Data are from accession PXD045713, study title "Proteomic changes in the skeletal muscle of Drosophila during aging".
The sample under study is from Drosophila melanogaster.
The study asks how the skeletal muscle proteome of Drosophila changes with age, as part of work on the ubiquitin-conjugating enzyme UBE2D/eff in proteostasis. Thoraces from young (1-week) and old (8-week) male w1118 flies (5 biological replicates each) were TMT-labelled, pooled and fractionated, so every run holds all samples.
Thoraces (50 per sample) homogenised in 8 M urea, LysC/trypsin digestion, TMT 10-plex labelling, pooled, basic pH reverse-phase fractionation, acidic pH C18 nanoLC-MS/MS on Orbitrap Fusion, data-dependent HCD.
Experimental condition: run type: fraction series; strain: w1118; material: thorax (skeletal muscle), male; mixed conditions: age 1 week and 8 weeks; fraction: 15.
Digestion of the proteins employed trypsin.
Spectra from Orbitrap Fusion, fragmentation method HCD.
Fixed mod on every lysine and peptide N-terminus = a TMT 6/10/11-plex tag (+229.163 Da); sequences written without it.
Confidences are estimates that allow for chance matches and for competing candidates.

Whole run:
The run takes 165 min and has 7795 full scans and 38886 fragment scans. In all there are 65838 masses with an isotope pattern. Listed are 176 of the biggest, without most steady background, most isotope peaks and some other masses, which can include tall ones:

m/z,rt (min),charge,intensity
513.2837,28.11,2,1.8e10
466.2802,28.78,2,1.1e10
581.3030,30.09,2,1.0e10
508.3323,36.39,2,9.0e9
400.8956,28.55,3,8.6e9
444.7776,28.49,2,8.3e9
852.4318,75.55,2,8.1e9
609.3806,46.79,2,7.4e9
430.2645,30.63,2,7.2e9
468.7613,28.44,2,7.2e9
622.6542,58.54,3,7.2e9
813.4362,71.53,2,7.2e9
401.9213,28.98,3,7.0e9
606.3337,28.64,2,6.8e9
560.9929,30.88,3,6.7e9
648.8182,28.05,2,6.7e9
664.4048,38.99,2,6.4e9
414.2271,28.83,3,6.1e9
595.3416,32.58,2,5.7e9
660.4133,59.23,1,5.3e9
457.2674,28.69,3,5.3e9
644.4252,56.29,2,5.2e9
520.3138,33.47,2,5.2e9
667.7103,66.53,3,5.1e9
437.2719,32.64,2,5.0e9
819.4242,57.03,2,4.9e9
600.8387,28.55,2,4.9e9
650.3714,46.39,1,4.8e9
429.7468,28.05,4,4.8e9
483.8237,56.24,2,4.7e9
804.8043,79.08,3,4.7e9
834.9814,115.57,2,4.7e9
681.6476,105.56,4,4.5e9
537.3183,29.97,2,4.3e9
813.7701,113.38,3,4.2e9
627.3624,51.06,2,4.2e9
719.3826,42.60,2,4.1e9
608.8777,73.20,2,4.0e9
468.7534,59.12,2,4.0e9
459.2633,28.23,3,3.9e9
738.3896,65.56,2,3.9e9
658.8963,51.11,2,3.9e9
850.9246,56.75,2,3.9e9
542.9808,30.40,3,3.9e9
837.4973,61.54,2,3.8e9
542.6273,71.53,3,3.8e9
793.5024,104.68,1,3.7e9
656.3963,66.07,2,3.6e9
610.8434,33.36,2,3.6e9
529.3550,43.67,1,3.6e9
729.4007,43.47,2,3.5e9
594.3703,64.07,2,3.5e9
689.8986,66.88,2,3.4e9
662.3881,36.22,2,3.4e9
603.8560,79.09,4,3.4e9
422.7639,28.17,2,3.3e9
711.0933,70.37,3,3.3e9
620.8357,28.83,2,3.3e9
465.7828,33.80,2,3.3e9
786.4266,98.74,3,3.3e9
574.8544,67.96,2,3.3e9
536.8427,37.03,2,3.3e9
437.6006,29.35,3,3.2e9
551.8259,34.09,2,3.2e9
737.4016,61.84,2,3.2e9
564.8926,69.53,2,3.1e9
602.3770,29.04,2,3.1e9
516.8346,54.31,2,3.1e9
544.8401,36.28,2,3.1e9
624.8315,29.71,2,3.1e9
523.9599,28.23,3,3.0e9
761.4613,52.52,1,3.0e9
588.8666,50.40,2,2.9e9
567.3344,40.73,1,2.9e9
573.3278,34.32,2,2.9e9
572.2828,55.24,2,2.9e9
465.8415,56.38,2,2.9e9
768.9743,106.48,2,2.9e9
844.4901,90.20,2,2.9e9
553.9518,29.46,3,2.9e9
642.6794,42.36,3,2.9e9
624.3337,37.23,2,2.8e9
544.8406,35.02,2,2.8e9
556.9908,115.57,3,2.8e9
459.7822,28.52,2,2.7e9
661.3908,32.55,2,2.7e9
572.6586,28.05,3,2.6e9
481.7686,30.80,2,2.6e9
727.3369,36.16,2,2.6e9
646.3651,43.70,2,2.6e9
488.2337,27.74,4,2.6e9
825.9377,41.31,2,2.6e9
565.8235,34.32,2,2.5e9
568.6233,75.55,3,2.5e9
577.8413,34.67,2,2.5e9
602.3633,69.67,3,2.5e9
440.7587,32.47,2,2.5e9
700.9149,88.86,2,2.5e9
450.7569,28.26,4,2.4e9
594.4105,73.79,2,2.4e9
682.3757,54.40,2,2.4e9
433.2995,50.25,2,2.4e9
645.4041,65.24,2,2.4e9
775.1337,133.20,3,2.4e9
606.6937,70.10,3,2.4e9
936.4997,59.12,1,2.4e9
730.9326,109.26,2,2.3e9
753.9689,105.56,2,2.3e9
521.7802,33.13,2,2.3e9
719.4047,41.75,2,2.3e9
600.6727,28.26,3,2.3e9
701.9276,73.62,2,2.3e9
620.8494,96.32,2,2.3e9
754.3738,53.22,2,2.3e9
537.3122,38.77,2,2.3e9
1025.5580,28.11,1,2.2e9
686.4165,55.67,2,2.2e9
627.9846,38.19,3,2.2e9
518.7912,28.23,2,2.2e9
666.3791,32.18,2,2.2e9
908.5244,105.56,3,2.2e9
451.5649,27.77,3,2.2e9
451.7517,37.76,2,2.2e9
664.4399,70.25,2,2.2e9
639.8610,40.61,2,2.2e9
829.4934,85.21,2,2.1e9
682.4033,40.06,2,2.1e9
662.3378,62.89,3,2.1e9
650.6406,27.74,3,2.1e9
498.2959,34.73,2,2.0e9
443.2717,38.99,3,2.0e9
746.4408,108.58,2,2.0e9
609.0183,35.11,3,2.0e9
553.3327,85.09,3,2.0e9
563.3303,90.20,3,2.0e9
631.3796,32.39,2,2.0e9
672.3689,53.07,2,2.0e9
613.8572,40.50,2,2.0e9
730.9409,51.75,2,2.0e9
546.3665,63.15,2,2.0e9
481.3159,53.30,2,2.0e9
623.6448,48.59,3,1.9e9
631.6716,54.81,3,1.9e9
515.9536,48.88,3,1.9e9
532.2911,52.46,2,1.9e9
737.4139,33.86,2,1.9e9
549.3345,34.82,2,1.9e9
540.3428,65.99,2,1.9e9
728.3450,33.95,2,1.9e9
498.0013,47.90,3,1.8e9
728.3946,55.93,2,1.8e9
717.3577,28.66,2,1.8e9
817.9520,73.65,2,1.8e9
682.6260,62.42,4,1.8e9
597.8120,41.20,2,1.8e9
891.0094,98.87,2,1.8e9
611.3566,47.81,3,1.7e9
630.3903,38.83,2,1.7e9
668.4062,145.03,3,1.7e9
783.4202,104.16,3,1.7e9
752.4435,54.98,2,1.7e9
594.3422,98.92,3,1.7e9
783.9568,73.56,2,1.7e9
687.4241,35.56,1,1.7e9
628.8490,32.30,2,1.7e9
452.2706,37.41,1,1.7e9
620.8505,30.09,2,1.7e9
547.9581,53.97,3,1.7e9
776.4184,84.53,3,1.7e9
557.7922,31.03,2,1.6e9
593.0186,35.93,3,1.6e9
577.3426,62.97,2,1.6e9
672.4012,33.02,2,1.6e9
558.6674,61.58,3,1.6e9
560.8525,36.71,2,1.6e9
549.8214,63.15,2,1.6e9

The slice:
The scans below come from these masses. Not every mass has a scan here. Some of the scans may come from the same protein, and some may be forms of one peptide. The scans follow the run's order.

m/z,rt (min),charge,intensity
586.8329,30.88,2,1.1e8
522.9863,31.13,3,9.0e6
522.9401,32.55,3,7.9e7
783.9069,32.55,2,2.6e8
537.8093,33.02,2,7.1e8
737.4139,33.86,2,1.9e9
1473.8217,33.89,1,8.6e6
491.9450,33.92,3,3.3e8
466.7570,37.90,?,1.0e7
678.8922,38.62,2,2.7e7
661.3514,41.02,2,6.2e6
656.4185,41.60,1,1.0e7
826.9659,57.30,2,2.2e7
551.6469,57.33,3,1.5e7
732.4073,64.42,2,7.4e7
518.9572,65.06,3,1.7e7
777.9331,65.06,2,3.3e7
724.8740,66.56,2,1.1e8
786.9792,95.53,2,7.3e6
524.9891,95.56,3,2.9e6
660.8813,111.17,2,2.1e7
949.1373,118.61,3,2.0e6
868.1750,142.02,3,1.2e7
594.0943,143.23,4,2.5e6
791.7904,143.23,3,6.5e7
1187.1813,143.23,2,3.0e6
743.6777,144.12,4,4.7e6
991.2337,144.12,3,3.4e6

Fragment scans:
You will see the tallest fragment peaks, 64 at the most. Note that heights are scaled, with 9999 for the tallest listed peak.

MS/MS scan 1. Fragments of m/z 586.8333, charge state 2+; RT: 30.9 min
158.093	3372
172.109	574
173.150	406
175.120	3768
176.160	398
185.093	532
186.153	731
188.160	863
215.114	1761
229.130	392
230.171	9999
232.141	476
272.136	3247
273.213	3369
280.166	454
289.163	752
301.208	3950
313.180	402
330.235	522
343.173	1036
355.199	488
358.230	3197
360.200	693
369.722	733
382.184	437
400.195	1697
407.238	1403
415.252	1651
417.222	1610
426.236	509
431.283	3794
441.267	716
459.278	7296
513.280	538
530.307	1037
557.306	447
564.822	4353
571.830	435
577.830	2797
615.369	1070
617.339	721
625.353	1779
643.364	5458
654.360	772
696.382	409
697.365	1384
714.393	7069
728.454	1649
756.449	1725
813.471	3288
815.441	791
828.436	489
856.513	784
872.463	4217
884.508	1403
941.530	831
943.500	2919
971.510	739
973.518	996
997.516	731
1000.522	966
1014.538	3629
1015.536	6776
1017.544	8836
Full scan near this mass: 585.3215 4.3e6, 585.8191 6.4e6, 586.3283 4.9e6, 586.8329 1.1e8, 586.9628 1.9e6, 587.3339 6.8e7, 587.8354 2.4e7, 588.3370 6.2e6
Matched peaks:
mz,ion
158.093,y1-NH3
175.120,y1
185.093,int PS
215.114,y2-NH3
230.171,cleaved tag
232.141,y2
272.136,y3-NH3
273.213,a1
289.163,y3
301.208,b1
330.235,a2
343.173,y4-NH3
355.199,int PSLG
358.230,b2
360.200,y4
400.195,y5-NH3
417.222,y5
426.236,int PSLGA
431.283,a3
441.267,b3-H2O
459.278,b3
513.280,y6-NH3
530.307,y6
577.830,prec-H2O^2+
615.369,a5
617.339,y7
625.353,b5-H2O
643.364,b5
696.382,y8-H2O
697.365,y8-NH3
714.393,y8
728.454,a6
756.449,b6
813.471,b7
815.441,y9
856.513,a8
872.463,y10
884.508,b8
941.530,b9
Ranking:
* AGTPSLGAGGR 0.99
Source protein: Junctophilin (jp, Q966S5)

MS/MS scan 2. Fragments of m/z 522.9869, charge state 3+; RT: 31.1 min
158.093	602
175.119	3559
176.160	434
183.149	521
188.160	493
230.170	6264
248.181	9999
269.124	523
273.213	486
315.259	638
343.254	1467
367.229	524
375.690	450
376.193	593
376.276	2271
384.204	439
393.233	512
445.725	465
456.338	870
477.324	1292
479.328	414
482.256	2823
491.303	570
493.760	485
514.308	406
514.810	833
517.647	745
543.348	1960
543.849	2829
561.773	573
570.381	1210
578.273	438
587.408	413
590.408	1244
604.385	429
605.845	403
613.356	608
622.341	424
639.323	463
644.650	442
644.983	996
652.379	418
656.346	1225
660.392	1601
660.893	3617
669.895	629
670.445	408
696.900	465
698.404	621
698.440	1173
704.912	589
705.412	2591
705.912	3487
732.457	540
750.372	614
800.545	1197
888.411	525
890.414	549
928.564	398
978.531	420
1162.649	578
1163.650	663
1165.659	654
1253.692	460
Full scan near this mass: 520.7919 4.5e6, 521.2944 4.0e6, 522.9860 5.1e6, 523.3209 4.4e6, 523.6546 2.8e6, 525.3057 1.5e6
Matched peaks:
mz,ion
230.170,cleaved tag
367.229,b1
375.690,b4-NH3^2+
376.276,y1
384.204,b4^2+
477.324,y2
482.256,b2
543.348,y7^2+
590.408,y3
750.372,b4-NH3
800.545,y5
Ranking:
* HDERPILTK 0.80
Source protein: Uncharacterized protein, isoform B (Dmel\CG5114, M9NE98), if the peptide is right

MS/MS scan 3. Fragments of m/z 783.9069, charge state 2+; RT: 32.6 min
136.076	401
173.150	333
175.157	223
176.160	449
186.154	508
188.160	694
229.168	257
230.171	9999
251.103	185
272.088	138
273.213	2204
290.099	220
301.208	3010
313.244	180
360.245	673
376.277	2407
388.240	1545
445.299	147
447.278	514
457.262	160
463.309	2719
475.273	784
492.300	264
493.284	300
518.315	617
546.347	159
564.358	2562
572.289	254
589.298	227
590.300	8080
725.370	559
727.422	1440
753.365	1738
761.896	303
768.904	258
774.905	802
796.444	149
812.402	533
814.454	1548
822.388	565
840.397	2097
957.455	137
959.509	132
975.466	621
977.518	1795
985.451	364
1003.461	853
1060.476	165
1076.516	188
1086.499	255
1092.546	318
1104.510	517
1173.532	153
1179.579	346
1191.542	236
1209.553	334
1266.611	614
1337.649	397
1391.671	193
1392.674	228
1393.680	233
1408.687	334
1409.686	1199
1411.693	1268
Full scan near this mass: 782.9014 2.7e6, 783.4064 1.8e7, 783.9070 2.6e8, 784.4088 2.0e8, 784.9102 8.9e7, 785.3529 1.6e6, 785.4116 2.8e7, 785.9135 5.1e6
Matched peaks:
mz,ion
136.076,Imm-Y
230.171,cleaved tag
251.103,int YS
272.088,int SSD-H2O
273.213,a1
290.099,int SSD
301.208,b1
360.245,a2
376.277,y1
388.240,b2
445.299,y2-H2O
447.278,a3
457.262,b3-H2O
463.309,y2
475.273,b3
546.347,y3-H2O
564.358,y3
572.289,b4-H2O
590.300,b4
725.370,a5
727.422,y4
753.365,b5
774.905,prec-H2O^2+
796.444,y5-H2O
812.402,a6
814.454,y5
822.388,b6-H2O
840.397,b6
959.509,y6-H2O
975.466,a7
977.518,y6
985.451,b7-H2O
1003.461,b7
1076.516,a8
1086.499,b8-H2O
1092.546,y7
1104.510,b8
1173.532,b9-H2O
1179.579,y8
1191.542,b9
1266.611,y9
Ranking:
* ASSDYSYTSK 0.99
Source protein: Protein anoxia up-regulated (fau, C0HK95)

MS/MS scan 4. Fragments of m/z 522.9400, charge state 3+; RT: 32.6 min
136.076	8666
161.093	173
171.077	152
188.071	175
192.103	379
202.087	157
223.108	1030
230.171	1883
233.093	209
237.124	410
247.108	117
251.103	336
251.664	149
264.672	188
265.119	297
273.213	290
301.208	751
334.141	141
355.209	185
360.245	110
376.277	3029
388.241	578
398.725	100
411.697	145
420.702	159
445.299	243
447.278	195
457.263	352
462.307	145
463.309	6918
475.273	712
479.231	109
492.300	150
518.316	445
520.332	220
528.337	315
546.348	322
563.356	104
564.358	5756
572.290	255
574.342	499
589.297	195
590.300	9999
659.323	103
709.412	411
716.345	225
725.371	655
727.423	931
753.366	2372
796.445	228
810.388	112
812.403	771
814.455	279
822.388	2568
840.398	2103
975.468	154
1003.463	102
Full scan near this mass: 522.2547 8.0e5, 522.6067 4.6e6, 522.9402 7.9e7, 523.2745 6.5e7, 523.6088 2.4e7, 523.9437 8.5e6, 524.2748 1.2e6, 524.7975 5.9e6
Same neutral mass as scan 3, in a different charge state and at about the same time. Recurring here: scan 3's b5, b6, b7, y1, y2, y3, y4 and y5.
Matched peaks:
mz,ion
136.076,Imm-Y
223.108,int YS-CO
230.171,cleaved tag
233.093,int YS-H2O
237.124,int YT-CO
247.108,int YT-H2O
251.103,int YS
265.119,int YT
273.213,a1
301.208,b1
355.209,y4-H2O^2+
360.245,a2
376.277,y1
388.241,b2
398.725,y5-H2O^2+
445.299,y2-H2O
447.278,a3
457.263,b3-H2O
463.309,y2
475.273,b3
546.348,y3-H2O
564.358,y3
572.290,b4-H2O
590.300,b4
709.412,y4-H2O
725.371,a5
727.423,y4
753.366,b5
796.445,y5-H2O
812.403,a6
814.455,y5
822.388,b6-H2O
840.398,b6
975.468,a7
1003.463,b7
Ranking:
* ASSDYSYTSK 0.99
Source protein: Protein anoxia up-regulated (fau, C0HK95)

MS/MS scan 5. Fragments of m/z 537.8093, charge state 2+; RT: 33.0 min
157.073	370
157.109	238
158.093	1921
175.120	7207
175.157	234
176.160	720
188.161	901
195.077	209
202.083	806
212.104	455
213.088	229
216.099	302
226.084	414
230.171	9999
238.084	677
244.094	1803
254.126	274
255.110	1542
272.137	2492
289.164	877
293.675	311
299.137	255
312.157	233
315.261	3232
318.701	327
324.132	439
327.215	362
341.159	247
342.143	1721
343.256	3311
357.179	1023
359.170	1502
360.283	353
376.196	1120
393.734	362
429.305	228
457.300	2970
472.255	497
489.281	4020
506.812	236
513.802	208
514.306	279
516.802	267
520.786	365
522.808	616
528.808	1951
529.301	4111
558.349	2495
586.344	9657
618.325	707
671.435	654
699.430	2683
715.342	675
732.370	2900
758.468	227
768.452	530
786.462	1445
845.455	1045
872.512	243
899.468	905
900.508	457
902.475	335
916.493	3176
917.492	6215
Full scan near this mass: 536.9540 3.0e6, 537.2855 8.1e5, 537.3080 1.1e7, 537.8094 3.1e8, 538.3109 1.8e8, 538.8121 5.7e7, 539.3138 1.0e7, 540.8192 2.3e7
Matched peaks:
mz,ion
157.109,y1-H2O
158.093,y1-NH3
175.120,y1
202.083,int SN
216.099,int NE-CO
226.084,int NE-H2O
230.171,cleaved tag
244.094,int NE
272.137,y2-NH3
289.164,y2
315.261,a1
343.256,b1
357.179,int NEI
359.170,y3-NH3
376.196,y3
429.305,a2
457.300,b2
472.255,y4-NH3
489.281,y4
528.808,prec-H2O^2+
529.301,prec-NH3^2+
558.349,a3
586.344,b3
618.325,y5
671.435,a4
699.430,b4
715.342,y6-NH3
732.370,y6
758.468,a5
768.452,b5-H2O
786.462,b5
872.512,a6
900.508,b6
Ranking:
* LNEISNR 0.50
* INEISNR 0.50
Source protein: RH22958p (kune, Q8SY89)

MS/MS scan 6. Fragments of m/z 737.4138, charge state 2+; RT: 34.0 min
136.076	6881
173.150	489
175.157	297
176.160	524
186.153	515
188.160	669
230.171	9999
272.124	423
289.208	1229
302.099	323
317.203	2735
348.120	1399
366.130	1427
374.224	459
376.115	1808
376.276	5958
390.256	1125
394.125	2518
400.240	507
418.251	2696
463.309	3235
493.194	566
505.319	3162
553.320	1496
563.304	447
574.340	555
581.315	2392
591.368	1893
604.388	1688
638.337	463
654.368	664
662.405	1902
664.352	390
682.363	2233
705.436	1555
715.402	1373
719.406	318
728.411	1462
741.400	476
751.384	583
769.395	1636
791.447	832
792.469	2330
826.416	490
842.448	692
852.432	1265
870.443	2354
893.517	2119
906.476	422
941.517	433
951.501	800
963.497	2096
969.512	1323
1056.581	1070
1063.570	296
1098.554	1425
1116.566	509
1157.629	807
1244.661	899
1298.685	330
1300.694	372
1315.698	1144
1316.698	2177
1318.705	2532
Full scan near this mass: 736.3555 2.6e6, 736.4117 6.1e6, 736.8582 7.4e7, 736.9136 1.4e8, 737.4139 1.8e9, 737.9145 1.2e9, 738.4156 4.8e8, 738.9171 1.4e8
Matched peaks:
mz,ion
136.076,Imm-Y
230.171,cleaved tag
289.208,a1
317.203,b1
376.276,y1
390.256,a2
400.240,b2-H2O
418.251,b2
505.319,y2
553.320,a3
563.304,b3-H2O
581.315,b3
604.388,y3
654.368,a4
664.352,b4-H2O
682.363,b4
705.436,y4
728.411,prec-H2O^2+
741.400,a5
751.384,b5-H2O
769.395,b5
792.469,y5
842.448,a6
852.432,b6-H2O
870.443,b6
893.517,y6
941.517,a7
951.501,b7-H2O
969.512,b7
1056.581,y7
1098.554,b8
1157.629,y8
Ranking:
* STYTSTVEK 0.99
Source protein: Protein anoxia up-regulated (fau, C0HK95)

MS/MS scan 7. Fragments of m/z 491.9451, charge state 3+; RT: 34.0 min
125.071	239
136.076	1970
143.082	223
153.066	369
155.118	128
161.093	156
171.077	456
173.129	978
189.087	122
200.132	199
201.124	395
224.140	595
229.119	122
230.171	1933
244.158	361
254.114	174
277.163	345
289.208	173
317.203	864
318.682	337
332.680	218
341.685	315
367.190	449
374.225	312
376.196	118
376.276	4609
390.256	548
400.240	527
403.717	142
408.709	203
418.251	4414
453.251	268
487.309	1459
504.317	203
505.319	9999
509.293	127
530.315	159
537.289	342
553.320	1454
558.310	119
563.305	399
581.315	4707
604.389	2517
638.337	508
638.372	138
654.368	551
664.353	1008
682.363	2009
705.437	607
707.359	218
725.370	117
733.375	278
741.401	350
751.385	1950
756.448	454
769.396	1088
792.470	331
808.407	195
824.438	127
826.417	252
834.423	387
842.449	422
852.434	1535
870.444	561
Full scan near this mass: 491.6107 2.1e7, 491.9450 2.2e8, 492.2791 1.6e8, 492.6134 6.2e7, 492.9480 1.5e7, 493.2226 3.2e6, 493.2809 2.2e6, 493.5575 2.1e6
Same neutral mass as scan 6, in a different charge state and at about the same time. The peaks in common include that scan's b4, b5, b6, y1, y2, y3, y4 and y5.
Matched peaks:
mz,ion
136.076,Imm-Y
161.093,int TS-CO
171.077,int TS-H2O
173.129,int TV-CO
189.087,int TS
201.124,int TV
229.119,int VE
230.171,cleaved tag
244.158,y2-H2O^2+
289.208,a1
317.203,b1
376.276,y1
390.256,a2
400.240,b2-H2O
418.251,b2
487.309,y2-H2O
505.319,y2
553.320,a3
563.305,b3-H2O
581.315,b3
604.389,y3
654.368,a4
664.353,b4-H2O
682.363,b4
705.437,y4
741.401,a5
751.385,b5-H2O
769.396,b5
792.470,y5
842.449,a6
852.434,b6-H2O
870.444,b6
Ranking:
* STYTSTVEK 0.99
Source protein: Protein anoxia up-regulated (fau, C0HK95)

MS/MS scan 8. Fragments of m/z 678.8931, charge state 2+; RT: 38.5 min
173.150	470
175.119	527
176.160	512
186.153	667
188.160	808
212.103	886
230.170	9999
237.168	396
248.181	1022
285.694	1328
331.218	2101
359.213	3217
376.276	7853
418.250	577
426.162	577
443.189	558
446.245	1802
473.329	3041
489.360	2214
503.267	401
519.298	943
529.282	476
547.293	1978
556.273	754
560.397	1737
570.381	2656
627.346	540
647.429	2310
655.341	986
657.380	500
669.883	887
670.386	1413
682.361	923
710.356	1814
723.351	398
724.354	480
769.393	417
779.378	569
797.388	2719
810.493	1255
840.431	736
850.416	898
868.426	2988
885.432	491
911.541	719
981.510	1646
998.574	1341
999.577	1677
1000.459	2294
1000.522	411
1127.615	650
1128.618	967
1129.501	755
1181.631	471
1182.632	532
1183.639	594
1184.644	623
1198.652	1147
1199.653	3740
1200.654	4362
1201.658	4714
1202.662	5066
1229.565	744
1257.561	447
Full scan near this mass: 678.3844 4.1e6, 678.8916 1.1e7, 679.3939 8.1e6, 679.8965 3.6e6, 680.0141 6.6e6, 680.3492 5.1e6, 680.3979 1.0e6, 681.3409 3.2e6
Matched peaks:
mz,ion
230.170,cleaved tag
331.218,a1
359.213,b1
376.276,y1
418.250,a2
446.245,b2
489.360,y2
519.298,a3
529.282,b3-H2O
547.293,b3
560.397,y3
647.429,y4
669.883,prec-H2O^2+
670.386,prec-NH3^2+
682.361,a4
710.356,b4
769.393,a5
779.378,b5-H2O
797.388,b5
810.493,y5
840.431,a6
850.416,b6-H2O
868.426,b6
911.541,y6
981.510,b7
998.574,y7
999.577,y7 iso1
Ranking:
* ESTYSAIK 0.99
Source protein: Protoheme IX farnesyltransferase, mitochondrial (Cox10, Q9VKZ1)

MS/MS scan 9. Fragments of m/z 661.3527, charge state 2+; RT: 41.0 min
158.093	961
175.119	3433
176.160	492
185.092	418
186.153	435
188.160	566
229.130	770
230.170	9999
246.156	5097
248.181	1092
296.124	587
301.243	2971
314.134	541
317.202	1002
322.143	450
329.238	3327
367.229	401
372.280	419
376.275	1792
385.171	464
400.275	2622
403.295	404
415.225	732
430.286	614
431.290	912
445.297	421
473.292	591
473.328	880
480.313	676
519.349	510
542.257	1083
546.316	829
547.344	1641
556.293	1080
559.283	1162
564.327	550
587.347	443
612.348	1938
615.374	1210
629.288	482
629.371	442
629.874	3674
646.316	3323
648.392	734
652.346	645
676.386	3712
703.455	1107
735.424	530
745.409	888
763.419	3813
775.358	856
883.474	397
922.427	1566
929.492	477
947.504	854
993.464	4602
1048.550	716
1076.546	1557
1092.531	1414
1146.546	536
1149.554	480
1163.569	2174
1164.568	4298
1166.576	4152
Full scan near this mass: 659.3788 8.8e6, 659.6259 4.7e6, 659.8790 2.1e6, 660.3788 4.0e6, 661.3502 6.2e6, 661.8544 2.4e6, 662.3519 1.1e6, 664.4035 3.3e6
Matched peaks:
mz,ion
158.093,y1-NH3
175.119,y1
185.092,int SP
229.130,y2-NH3
230.170,cleaved tag
246.156,y2
296.124,int ESP-H2O
301.243,a1
314.134,int ESP
329.238,b1
372.280,a2
385.171,int PSEA
400.275,b2
519.349,a3
542.257,y5-NH3
547.344,b3
559.283,y5
629.288,y6-NH3
646.316,y6
648.392,a4
652.346,prec-H2O^2+
676.386,b4
735.424,a5
745.409,b5-H2O
763.419,b5
775.358,y7
922.427,y8
929.492,b7-H2O
947.504,b7
993.464,y9
1048.550,a8
1076.546,b8
Ranking:
* VAFESPSEAR 0.99
Source protein: FI22004p1 (cg7879, Q9W0D6)

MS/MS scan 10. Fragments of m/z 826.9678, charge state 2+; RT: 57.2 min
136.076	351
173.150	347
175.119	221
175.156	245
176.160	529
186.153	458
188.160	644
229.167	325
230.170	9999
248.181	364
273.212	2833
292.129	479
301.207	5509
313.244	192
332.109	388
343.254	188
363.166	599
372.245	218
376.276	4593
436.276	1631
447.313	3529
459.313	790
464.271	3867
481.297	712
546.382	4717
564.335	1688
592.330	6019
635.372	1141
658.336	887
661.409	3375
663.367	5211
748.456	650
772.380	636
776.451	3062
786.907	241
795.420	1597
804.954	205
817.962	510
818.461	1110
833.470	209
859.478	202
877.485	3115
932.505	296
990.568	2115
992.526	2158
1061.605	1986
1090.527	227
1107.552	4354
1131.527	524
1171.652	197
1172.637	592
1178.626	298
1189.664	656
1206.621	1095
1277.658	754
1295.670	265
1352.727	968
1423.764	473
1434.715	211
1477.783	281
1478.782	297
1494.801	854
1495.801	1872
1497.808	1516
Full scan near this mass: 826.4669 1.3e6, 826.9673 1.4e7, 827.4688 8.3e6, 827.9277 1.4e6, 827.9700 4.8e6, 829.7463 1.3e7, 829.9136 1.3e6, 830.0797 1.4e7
Matched peaks:
mz,ion
136.076,Imm-Y
230.170,cleaved tag
273.212,a1
292.129,int YQ
301.207,b1
332.109,int TDD
363.166,int YQA
376.276,y1
436.276,a2
447.313,y2
464.271,b2
546.382,y3
564.335,a3
592.330,b3
635.372,a4
661.409,y4
663.367,b4
748.456,a5
776.451,b5
817.962,prec-H2O^2+
818.461,prec-NH3^2+
990.568,y7
992.526,b7
1061.605,y8
1090.527,b8-NH3
1107.552,b8
1171.652,y9-H2O
1172.637,y9-NH3
1178.626,a9
1189.664,y9
1206.621,b9
1277.658,b10
1352.727,y10
Ranking:
* AYQALTDDVAK 0.99
Source protein: RE14391p (Sec63, Q9VS57)

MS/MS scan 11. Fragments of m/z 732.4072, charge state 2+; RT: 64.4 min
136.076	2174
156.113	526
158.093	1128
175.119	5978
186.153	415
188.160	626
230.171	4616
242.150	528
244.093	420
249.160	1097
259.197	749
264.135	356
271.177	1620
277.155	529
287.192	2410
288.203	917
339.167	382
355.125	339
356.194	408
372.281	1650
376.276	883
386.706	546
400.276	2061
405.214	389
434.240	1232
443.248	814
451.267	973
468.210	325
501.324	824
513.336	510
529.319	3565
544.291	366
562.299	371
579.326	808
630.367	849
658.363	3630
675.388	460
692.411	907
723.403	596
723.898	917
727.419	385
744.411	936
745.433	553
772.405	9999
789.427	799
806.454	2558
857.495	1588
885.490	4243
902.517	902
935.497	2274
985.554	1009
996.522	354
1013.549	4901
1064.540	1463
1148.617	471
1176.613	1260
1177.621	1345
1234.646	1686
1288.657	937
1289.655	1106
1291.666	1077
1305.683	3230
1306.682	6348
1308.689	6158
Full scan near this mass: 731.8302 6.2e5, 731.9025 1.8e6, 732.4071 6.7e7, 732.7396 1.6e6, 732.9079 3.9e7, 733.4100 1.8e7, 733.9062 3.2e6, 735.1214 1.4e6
Matched peaks:
mz,ion
136.076,Imm-Y
158.093,y1-NH3
175.119,y1
230.171,cleaved tag
242.150,int LQ
244.093,int EN
249.160,int YL-CO
259.197,a1
271.177,y2-NH3
277.155,int YL
287.192,b1
288.203,y2
356.194,int NLQ
372.281,a2
400.276,b2
405.214,int LQY
434.240,y3-NH3
451.267,y3
501.324,a3
529.319,b3
562.299,y4-NH3
579.326,y4
630.367,a4
658.363,b4
675.388,y5-NH3
692.411,y5
723.403,prec-H2O^2+
723.898,prec-NH3^2+
744.411,a5
772.405,b5
789.427,y6-NH3
806.454,y6
857.495,a6
885.490,b6
935.497,y7
985.554,a7
996.522,b7-NH3
1013.549,b7
1064.540,y8
1148.617,a8
1176.613,b8
1177.621,y9
Ranking:
* GLEENLQYLR 0.99
Source protein: MIP14966p (CG14762-RA, D0Z756)

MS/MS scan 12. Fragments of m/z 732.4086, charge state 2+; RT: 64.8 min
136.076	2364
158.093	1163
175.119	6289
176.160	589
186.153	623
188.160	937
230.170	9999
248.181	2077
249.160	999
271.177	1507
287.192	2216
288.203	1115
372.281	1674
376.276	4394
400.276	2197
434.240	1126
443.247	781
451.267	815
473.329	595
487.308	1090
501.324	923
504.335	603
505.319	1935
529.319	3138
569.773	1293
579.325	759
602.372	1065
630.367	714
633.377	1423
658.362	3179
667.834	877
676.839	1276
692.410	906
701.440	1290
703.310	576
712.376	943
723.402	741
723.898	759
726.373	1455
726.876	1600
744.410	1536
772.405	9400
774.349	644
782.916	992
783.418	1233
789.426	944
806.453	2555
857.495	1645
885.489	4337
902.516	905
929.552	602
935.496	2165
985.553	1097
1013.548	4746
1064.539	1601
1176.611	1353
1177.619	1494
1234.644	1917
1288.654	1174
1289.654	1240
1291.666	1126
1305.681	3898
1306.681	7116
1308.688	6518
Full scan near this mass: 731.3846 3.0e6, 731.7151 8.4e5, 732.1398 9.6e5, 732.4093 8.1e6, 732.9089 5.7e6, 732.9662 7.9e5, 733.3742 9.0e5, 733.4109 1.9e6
Same precursor as scan 11 and at about the same time. Shared peaks include that scan's y2, y3, y4, y5, y6, y7, y8 and y9.
Matched peaks:
mz,ion
136.076,Imm-Y
158.093,y1-NH3
175.119,y1
230.170,cleaved tag
271.177,y2-NH3
287.192,b1
288.203,y2
372.281,a2
400.276,b2
434.240,y3-NH3
451.267,y3
501.324,a3
529.319,b3
579.325,y4
630.367,a4
658.362,b4
692.410,y5
723.402,prec-H2O^2+
723.898,prec-NH3^2+
744.410,a5
772.405,b5
789.426,y6-NH3
806.453,y6
857.495,a6
885.489,b6
935.496,y7
985.553,a7
1013.548,b7
1064.539,y8
1176.611,b8
1177.619,y9
Ranking:
* GLEENLQYLR 0.99
Source protein: MIP14966p (CG14762-RA, D0Z756)

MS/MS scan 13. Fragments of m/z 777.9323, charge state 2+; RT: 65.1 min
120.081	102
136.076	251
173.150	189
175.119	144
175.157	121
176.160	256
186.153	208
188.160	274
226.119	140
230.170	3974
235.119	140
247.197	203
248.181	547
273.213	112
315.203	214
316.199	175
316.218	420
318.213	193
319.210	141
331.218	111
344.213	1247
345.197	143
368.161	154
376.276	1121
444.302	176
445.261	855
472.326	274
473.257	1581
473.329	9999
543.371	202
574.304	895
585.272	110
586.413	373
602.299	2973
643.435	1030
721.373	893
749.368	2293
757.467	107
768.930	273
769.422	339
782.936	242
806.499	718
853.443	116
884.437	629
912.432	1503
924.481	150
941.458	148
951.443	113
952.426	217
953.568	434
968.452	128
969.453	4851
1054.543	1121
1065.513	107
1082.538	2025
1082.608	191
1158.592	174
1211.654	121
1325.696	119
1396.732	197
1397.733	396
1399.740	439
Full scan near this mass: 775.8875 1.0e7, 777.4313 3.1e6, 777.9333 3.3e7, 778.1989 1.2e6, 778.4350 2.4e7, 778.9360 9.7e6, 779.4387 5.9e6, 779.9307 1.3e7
Matched peaks:
mz,ion
120.081,Imm-F
136.076,Imm-Y
230.170,cleaved tag
316.218,a1
344.213,b1
368.161,int FYG
376.276,y1
445.261,a2
473.257,b2
473.329,y2
574.304,a3
585.272,b3-NH3
586.413,y3
602.299,b3
643.435,y4
721.373,a4
749.368,b4
768.930,prec-H2O^2+
769.422,prec-NH3^2+
806.499,y5
884.437,a5
912.432,b5
941.458,a6
951.443,b6-H2O
952.426,b6-NH3
953.568,y6
969.453,b6
1054.543,a7
1065.513,b7-NH3
1082.538,b7
1082.608,y7
1211.654,y8
Ranking:
* NEEFYGIPK 0.99
Source protein: Dystroglycan 1 (Dg, A0A0C4DHF6)

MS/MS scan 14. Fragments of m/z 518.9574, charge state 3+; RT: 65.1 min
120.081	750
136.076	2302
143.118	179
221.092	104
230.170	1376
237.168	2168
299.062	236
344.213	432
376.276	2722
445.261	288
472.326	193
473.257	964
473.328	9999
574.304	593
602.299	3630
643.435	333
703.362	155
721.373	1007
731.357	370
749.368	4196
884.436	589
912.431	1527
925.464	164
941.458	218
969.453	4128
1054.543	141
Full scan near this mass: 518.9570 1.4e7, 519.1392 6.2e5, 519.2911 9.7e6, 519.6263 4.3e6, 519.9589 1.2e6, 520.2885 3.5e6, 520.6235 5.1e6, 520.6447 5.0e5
The same neutral mass as scan 13, at another charge and at about the same time. Shared peaks include that scan's b2, b3, b4, b5, b6, y1, y2 and y4.
Matched peaks:
mz,ion
120.081,Imm-F
136.076,Imm-Y
221.092,int YG
230.170,cleaved tag
237.168,y2^2+
344.213,b1
376.276,y1
445.261,a2
473.257,b2
473.328,y2
574.304,a3
602.299,b3
643.435,y4
721.373,a4
731.357,b4-H2O
749.368,b4
884.436,a5
912.431,b5
941.458,a6
969.453,b6
Ranking:
* NEEFYGIPK 0.99
Source protein: Dystroglycan 1 (Dg, A0A0C4DHF6)

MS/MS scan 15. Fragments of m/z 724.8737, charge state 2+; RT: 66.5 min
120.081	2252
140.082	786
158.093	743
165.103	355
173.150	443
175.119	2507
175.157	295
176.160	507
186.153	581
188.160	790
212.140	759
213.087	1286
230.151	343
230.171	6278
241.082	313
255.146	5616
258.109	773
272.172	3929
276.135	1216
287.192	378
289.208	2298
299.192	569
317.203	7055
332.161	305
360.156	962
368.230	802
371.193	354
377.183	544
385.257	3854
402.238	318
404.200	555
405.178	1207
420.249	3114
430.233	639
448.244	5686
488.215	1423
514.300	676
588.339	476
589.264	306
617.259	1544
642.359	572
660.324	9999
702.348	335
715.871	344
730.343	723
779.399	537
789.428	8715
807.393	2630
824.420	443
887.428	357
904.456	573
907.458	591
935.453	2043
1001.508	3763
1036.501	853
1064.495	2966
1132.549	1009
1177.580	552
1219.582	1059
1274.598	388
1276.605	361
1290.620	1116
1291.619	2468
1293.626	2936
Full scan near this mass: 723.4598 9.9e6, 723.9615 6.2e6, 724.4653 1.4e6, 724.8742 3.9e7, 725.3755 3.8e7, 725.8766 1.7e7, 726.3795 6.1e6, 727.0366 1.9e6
Matched peaks:
mz,ion
120.081,Imm-F
158.093,y1-NH3
175.119,y1
213.087,int PD
230.171,cleaved tag
255.146,y2-NH3
258.109,int QE
272.172,y2
276.135,int FQ
289.208,a1
317.203,b1
360.156,int PDF
368.230,y3-NH3
371.193,int QEL
385.257,y3
405.178,int FQE
420.249,a2
430.233,b2-H2O
448.244,b2
488.215,int PDFQ
514.300,y4
617.259,int PDFQE
642.359,y5
660.324,b4
715.871,prec-H2O^2+
730.343,int PDFQEL
779.399,a5
789.428,y6
807.393,b5
887.428,y7-NH3
904.456,y7
907.458,a6
935.453,b6
1001.508,y8
1036.501,a7
1064.495,b7
1132.549,y9
1177.580,b8
Ranking:
* SMPDFQELPR 0.99
Source protein: Junctophilin (jp, Q966S5)

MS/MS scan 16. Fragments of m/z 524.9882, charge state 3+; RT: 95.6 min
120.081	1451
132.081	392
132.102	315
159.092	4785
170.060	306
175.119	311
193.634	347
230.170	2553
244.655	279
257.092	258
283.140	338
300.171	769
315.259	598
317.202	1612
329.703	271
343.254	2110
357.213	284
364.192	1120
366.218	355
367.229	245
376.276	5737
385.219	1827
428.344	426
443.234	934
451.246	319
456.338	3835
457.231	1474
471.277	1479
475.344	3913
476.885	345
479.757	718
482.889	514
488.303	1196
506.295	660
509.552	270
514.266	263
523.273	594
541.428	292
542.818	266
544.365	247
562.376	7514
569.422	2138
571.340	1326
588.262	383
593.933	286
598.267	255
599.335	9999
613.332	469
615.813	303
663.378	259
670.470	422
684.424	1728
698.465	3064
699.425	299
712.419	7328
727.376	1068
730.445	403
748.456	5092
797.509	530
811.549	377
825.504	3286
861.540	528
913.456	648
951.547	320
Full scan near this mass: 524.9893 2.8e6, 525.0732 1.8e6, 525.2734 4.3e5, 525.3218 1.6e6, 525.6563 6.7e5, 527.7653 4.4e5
Matched peaks:
mz,ion
159.092,Imm-W
230.170,cleaved tag
283.140,int PGQ
300.171,int LW
317.202,b1
366.218,y4-NH3^2+
376.276,y1
471.277,b3
475.344,y2
544.365,y3-H2O
562.376,y3
571.340,a4
599.335,b4
684.424,a5
712.419,b5
730.445,y4-H2O
748.456,y4
797.509,a6
825.504,b6
861.540,y5
Ranking:
* SPGQLLWSVK 0.99
Source protein: Periodic tryptophan protein 1 homolog (nclb, A1Z8D0)

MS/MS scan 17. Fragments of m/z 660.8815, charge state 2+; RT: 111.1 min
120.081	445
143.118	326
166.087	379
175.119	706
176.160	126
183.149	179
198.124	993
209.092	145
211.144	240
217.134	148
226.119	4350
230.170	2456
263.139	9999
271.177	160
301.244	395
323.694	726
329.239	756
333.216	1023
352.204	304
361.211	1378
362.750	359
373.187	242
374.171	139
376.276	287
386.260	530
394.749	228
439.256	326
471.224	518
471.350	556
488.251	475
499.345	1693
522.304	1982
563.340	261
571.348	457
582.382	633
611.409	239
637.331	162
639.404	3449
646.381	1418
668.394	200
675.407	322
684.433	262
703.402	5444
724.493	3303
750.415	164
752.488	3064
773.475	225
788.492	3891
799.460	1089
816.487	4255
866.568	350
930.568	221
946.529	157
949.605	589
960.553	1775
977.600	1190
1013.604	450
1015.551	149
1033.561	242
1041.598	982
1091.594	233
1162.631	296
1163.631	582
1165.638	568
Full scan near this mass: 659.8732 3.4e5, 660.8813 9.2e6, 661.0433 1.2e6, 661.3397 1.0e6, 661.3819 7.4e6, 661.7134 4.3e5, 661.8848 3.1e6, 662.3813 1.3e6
Matched peaks:
mz,ion
120.081,Imm-F
175.119,y1
230.170,cleaved tag
271.177,y2-NH3
333.216,a1
361.211,b1
522.304,y4
571.348,b3
637.331,y5
684.433,b4
750.415,y6
799.460,b5
946.529,b6
960.553,y8
1015.551,b7-H2O
1033.561,b7
Ranking:
* MPLIDFSIR 0.90
Source protein: RE14391p (Sec63, Q9VS57)

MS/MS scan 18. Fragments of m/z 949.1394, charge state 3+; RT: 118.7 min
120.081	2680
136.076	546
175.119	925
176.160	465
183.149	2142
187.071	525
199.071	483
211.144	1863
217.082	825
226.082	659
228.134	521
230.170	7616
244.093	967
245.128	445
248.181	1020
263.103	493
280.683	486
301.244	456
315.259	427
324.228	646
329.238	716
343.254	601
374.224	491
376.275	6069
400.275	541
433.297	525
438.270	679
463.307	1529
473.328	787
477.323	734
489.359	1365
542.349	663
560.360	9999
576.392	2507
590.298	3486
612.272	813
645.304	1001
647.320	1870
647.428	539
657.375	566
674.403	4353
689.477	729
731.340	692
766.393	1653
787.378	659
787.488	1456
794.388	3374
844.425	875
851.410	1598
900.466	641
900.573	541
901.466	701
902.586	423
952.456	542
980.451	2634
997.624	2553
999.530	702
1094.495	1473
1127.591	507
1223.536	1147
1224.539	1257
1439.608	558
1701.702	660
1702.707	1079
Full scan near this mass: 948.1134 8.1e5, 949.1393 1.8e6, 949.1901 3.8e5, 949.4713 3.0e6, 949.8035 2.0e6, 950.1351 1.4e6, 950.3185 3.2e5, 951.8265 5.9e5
Matched peaks:
mz,ion
120.081,Imm-F
183.149,int PL-CO
187.071,int GE
199.071,int TD-H2O
211.144,int PL
217.082,int TD
226.082,int EN-H2O
228.134,int LN
230.170,cleaved tag
244.093,int EN
245.128,int FP
263.103,int FD
280.683,y3^2+
324.228,int PLL
374.224,b2
376.275,y1
438.270,int PLLN
463.307,y2
542.349,y3-H2O
560.360,y3
590.298,b4
647.320,b5
657.375,y4-NH3
674.403,y4
766.393,a6
787.488,y5
794.388,b6
851.410,b7
900.573,y6
952.456,a8
980.451,b8
997.624,y7
1094.495,b9
1223.536,b10
1224.539,b10 iso1
1439.608,b12
1701.702,b14
1702.707,b14 iso1
Ranking:
* GSTDGFGENESEFDFPLLNPSK 0.99
Source protein: Tau-tubulin kinase homolog Asator (Asator, Q8IMC6)

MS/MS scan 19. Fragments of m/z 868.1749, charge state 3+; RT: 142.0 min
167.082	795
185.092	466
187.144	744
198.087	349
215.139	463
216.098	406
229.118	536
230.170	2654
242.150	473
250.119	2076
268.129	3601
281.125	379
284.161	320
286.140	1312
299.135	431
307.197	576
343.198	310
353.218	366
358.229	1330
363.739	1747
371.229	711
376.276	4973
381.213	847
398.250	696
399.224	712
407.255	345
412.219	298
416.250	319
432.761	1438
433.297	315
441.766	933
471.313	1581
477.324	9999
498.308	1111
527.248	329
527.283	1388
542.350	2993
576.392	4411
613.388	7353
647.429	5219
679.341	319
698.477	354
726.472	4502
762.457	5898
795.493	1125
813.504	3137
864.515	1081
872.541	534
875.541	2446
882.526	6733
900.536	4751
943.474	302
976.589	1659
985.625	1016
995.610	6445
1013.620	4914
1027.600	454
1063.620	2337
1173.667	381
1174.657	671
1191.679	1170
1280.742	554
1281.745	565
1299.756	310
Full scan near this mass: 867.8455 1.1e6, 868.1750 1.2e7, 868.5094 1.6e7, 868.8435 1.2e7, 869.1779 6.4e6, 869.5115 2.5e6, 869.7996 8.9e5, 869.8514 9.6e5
Matched peaks:
mz,ion
167.082,int PS-H2O
185.092,int PS
187.144,int TI-CO
198.087,int QS-H2O
215.139,int TI
216.098,int QS
229.118,int LD
230.170,cleaved tag
242.150,int IQ
268.129,int PST-H2O
286.140,int PST
343.198,int TIQ
358.229,b1
376.276,y1
399.224,int LPST
471.313,b2
477.324,y2
527.283,int PSTIQ
542.350,b3
576.392,y3
613.388,b4
647.429,y4
698.477,a5
726.472,b5
762.457,y5
795.493,b6-H2O
813.504,b6
872.541,a7
875.541,y6
882.526,b7-H2O
900.536,b7
976.589,y7
985.625,a8
995.610,b8-H2O
1013.620,b8
1063.620,y8
1173.667,y9-H2O
1174.657,y9-NH3
1191.679,y9
1280.742,b11-H2O
1281.745,b11-H2O iso1
Ranking:
* QLAALSSLPSTIQSTLDAVTK 0.99
Source protein: Z band alternatively spliced PDZ-motif protein 67, isoform G (Zasp67, Q9VT49)

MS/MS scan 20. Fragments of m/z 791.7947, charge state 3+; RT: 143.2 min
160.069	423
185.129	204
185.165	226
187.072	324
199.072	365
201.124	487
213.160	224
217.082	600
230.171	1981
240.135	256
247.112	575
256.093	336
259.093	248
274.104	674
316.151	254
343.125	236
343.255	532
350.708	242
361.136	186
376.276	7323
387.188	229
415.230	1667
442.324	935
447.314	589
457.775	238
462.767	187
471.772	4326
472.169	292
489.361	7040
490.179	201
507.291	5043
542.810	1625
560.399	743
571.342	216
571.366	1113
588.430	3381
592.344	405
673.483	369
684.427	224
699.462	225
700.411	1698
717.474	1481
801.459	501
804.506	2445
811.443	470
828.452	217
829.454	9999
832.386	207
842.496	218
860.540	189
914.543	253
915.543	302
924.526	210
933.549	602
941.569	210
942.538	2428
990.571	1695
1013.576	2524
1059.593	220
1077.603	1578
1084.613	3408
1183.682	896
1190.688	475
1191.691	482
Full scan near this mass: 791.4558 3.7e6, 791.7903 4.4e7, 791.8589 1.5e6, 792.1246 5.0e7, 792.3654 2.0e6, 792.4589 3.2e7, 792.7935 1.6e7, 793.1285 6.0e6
Matched peaks:
mz,ion
185.129,int IA
185.165,int VL-CO
187.072,int GE
199.072,int ES-H2O
201.124,int LS
213.160,int VL
217.082,int ES
230.171,cleaved tag
256.093,int SGE-H2O
259.093,int EE
274.104,int SGE
316.151,int SEV
343.255,b1
361.136,int SGES
376.276,y1
387.188,int LSGE
442.324,b2
489.361,y2
571.366,b3
588.430,y3
699.462,y4-H2O
700.411,b4
717.474,y4
801.459,a5
804.506,y5
811.443,b5-H2O
829.454,b5
914.543,a6
915.543,y6-H2O
924.526,b6-H2O
933.549,y6
942.538,b6
990.571,y7
1013.576,b7
1059.593,y8-H2O
1077.603,y8
1084.613,b8
1183.682,b9
1190.688,y9
1191.691,y9 iso1
Ranking:
* LVEEEIAAVLSGESEVLK 0.90
Source protein: Z band alternatively spliced PDZ-motif protein 67, isoform G (Zasp67, Q9VT49)

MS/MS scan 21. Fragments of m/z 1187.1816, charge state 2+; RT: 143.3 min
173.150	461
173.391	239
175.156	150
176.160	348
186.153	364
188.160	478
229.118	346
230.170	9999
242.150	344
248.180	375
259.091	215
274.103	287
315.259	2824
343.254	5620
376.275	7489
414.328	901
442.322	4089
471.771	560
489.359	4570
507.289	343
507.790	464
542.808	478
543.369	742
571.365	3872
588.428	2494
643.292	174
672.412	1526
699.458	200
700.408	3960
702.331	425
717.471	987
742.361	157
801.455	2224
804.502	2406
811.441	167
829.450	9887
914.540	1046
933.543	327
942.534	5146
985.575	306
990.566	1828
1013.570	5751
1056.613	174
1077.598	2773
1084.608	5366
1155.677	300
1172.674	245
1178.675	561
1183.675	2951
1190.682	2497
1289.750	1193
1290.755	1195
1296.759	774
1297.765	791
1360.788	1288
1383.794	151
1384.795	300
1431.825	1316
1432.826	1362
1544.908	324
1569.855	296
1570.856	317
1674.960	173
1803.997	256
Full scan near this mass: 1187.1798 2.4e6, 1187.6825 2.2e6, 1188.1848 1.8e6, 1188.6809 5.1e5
The same neutral mass as scan 20, in a different charge state and at about the same time. Recurring here: scan 20's y2, y3, y4, y5, y6, y7, y8 and y9.
Matched peaks:
mz,ion
229.118,int VE
230.170,cleaved tag
242.150,int AAV
259.091,int EE
274.103,int SGE
315.259,a1
343.254,b1
376.275,y1
414.328,a2
442.322,b2
489.359,y2
543.369,a3
571.365,b3
588.428,y3
672.412,a4
699.458,y4-H2O
700.408,b4
717.471,y4
801.455,a5
804.502,y5
811.441,b5-H2O
829.450,b5
914.540,a6
933.543,y6
942.534,b6
985.575,a7
990.566,y7
1013.570,b7
1056.613,a8
1077.598,y8
1084.608,b8
1155.677,a9
1172.674,y9-H2O
1178.675,prec-NH3^2+
1183.675,b9
1190.682,y9
1289.750,y10
1290.755,y10 iso1
1296.759,b10
1297.765,b10 iso1
1360.788,y11
1383.794,b11
1431.825,y12
1432.826,y12 iso1
1544.908,y13
1569.855,b13
1570.856,b13 iso1
Ranking:
* LVEEEIAAVLSGESEVLK 0.99
Source protein: Z band alternatively spliced PDZ-motif protein 67, isoform G (Zasp67, Q9VT49)

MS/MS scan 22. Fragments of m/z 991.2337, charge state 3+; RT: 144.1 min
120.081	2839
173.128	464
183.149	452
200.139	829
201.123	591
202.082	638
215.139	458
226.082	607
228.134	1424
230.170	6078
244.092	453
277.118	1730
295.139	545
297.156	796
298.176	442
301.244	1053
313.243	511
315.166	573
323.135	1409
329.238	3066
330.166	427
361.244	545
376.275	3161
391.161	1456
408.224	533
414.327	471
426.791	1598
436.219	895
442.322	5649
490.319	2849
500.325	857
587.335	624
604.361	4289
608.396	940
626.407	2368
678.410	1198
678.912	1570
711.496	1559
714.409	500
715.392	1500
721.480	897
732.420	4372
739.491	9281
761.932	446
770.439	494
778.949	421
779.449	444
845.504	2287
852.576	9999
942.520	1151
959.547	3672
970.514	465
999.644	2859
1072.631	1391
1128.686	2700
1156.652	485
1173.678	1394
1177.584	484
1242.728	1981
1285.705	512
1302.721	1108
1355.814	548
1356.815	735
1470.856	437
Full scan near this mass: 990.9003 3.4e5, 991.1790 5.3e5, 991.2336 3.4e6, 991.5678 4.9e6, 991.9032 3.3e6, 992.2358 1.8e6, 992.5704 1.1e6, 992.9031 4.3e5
Matched peaks:
mz,ion
120.081,Imm-F
173.128,int SL-CO
200.139,int NL-CO
201.123,int SL
202.082,int NS
215.139,int TL
226.082,int EN-H2O
228.134,int NL
230.170,cleaved tag
244.092,int EN
277.118,int FE
297.156,int LNS-H2O
298.176,int LPS
301.244,a1
315.166,int LNS
329.238,b1
330.166,int SLE
376.275,y1
391.161,int FEN
414.327,a2
442.322,b2
490.319,y2
604.361,y3
608.396,b4-H2O
626.407,b4
711.496,a5
714.409,y4-H2O
715.392,y4-NH3
721.480,b5-H2O
732.420,y4
739.491,b5
845.504,y5
852.576,b6
942.520,y6-NH3
959.547,y6
999.644,b7
1072.631,y7
1128.686,b8
1156.652,y8-NH3
1173.678,y8
1242.728,b9
1285.705,y9-NH3
1302.721,y9
1355.814,b10
1356.815,b10 iso1
Ranking:
* VLPSLLFENLNSLETLNLQNNK 0.99
Source protein: MIP14966p (CG14762-RA, D0Z756)

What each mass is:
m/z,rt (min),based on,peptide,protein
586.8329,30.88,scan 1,AGTPSLGAGGR,Junctophilin (Q966S5)
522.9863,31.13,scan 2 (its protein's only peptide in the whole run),HDERPILTK (uncertain),"Uncharacterized protein, isoform B (M9NE98), if the peptide is right (rests on one peptide)"
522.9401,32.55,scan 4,ASSDYSYTSK,fau
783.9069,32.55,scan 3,ASSDYSYTSK,fau
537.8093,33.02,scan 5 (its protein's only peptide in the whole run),LNEISNR (I or L uncertain),kune (rests on one peptide)
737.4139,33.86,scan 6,STYTSTVEK,fau
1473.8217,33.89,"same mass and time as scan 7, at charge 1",STYTSTVEK,fau
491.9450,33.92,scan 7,STYTSTVEK,fau
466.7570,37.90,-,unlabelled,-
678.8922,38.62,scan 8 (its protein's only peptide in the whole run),ESTYSAIK,Cox10 (rests on one peptide)
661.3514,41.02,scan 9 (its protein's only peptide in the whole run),VAFESPSEAR,FI22004p1 (Q9W0D6) (rests on one peptide)
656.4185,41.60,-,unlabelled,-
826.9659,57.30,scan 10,AYQALTDDVAK,Sec63
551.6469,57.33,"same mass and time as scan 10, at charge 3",AYQALTDDVAK,Sec63
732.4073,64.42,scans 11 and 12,GLEENLQYLR,MIP14966p (D0Z756)
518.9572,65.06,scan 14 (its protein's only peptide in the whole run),NEEFYGIPK,Dystroglycan 1 (A0A0C4DHF6) (rests on one peptide)
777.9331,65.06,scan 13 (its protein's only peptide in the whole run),NEEFYGIPK,Dystroglycan 1 (A0A0C4DHF6) (rests on one peptide)
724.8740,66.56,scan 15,SMPDFQELPR,Junctophilin (Q966S5)
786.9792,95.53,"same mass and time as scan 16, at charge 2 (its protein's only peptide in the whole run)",SPGQLLWSVK,nclb (rests on one peptide)
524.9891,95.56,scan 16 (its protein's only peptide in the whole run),SPGQLLWSVK,nclb (rests on one peptide)
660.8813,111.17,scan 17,MPLIDFSIR,Sec63
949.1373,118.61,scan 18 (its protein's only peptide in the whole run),GSTDGFGENESEFDFPLLNPSK,Asator (rests on one peptide)
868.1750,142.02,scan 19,QLAALSSLPSTIQSTLDAVTK,Zasp67
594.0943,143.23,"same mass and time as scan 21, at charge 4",LVEEEIAAVLSGESEVLK,Zasp67
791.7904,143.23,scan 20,LVEEEIAAVLSGESEVLK,Zasp67
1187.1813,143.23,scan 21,LVEEEIAAVLSGESEVLK,Zasp67
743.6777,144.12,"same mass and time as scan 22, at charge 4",VLPSLLFENLNSLETLNLQNNK,MIP14966p (D0Z756)
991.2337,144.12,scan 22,VLPSLLFENLNSLETLNLQNNK,MIP14966p (D0Z756)

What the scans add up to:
- Scans 1 and 15: 2 peptides of Junctophilin (jp, Q966S5). These scans cover residues 876-886 and 972-981 of its 1054 residues.
- Scans 3, 4, 6 and 7: 2 peptides of Protein anoxia up-regulated (fau, C0HK95). These scans cover residues 43-52 and 73-81 of its 131 residues.
- Scans 10 and 17: 2 peptides of RE14391p (Sec63, Q9VS57). These scans cover residues 150-160 and 441-449 of its 753 residues.
- Scans 11, 12 and 22: 2 peptides of MIP14966p (CG14762-RA, D0Z756). These scans cover residues 296-305 and 362-383 of its 498 residues.
- Scans 19, 20 and 21: 2 peptides of Z band alternatively spliced PDZ-motif protein 67, isoform G (Zasp67, Q9VT49). These scans cover residues 220-237 and 455-475 of its 730 residues.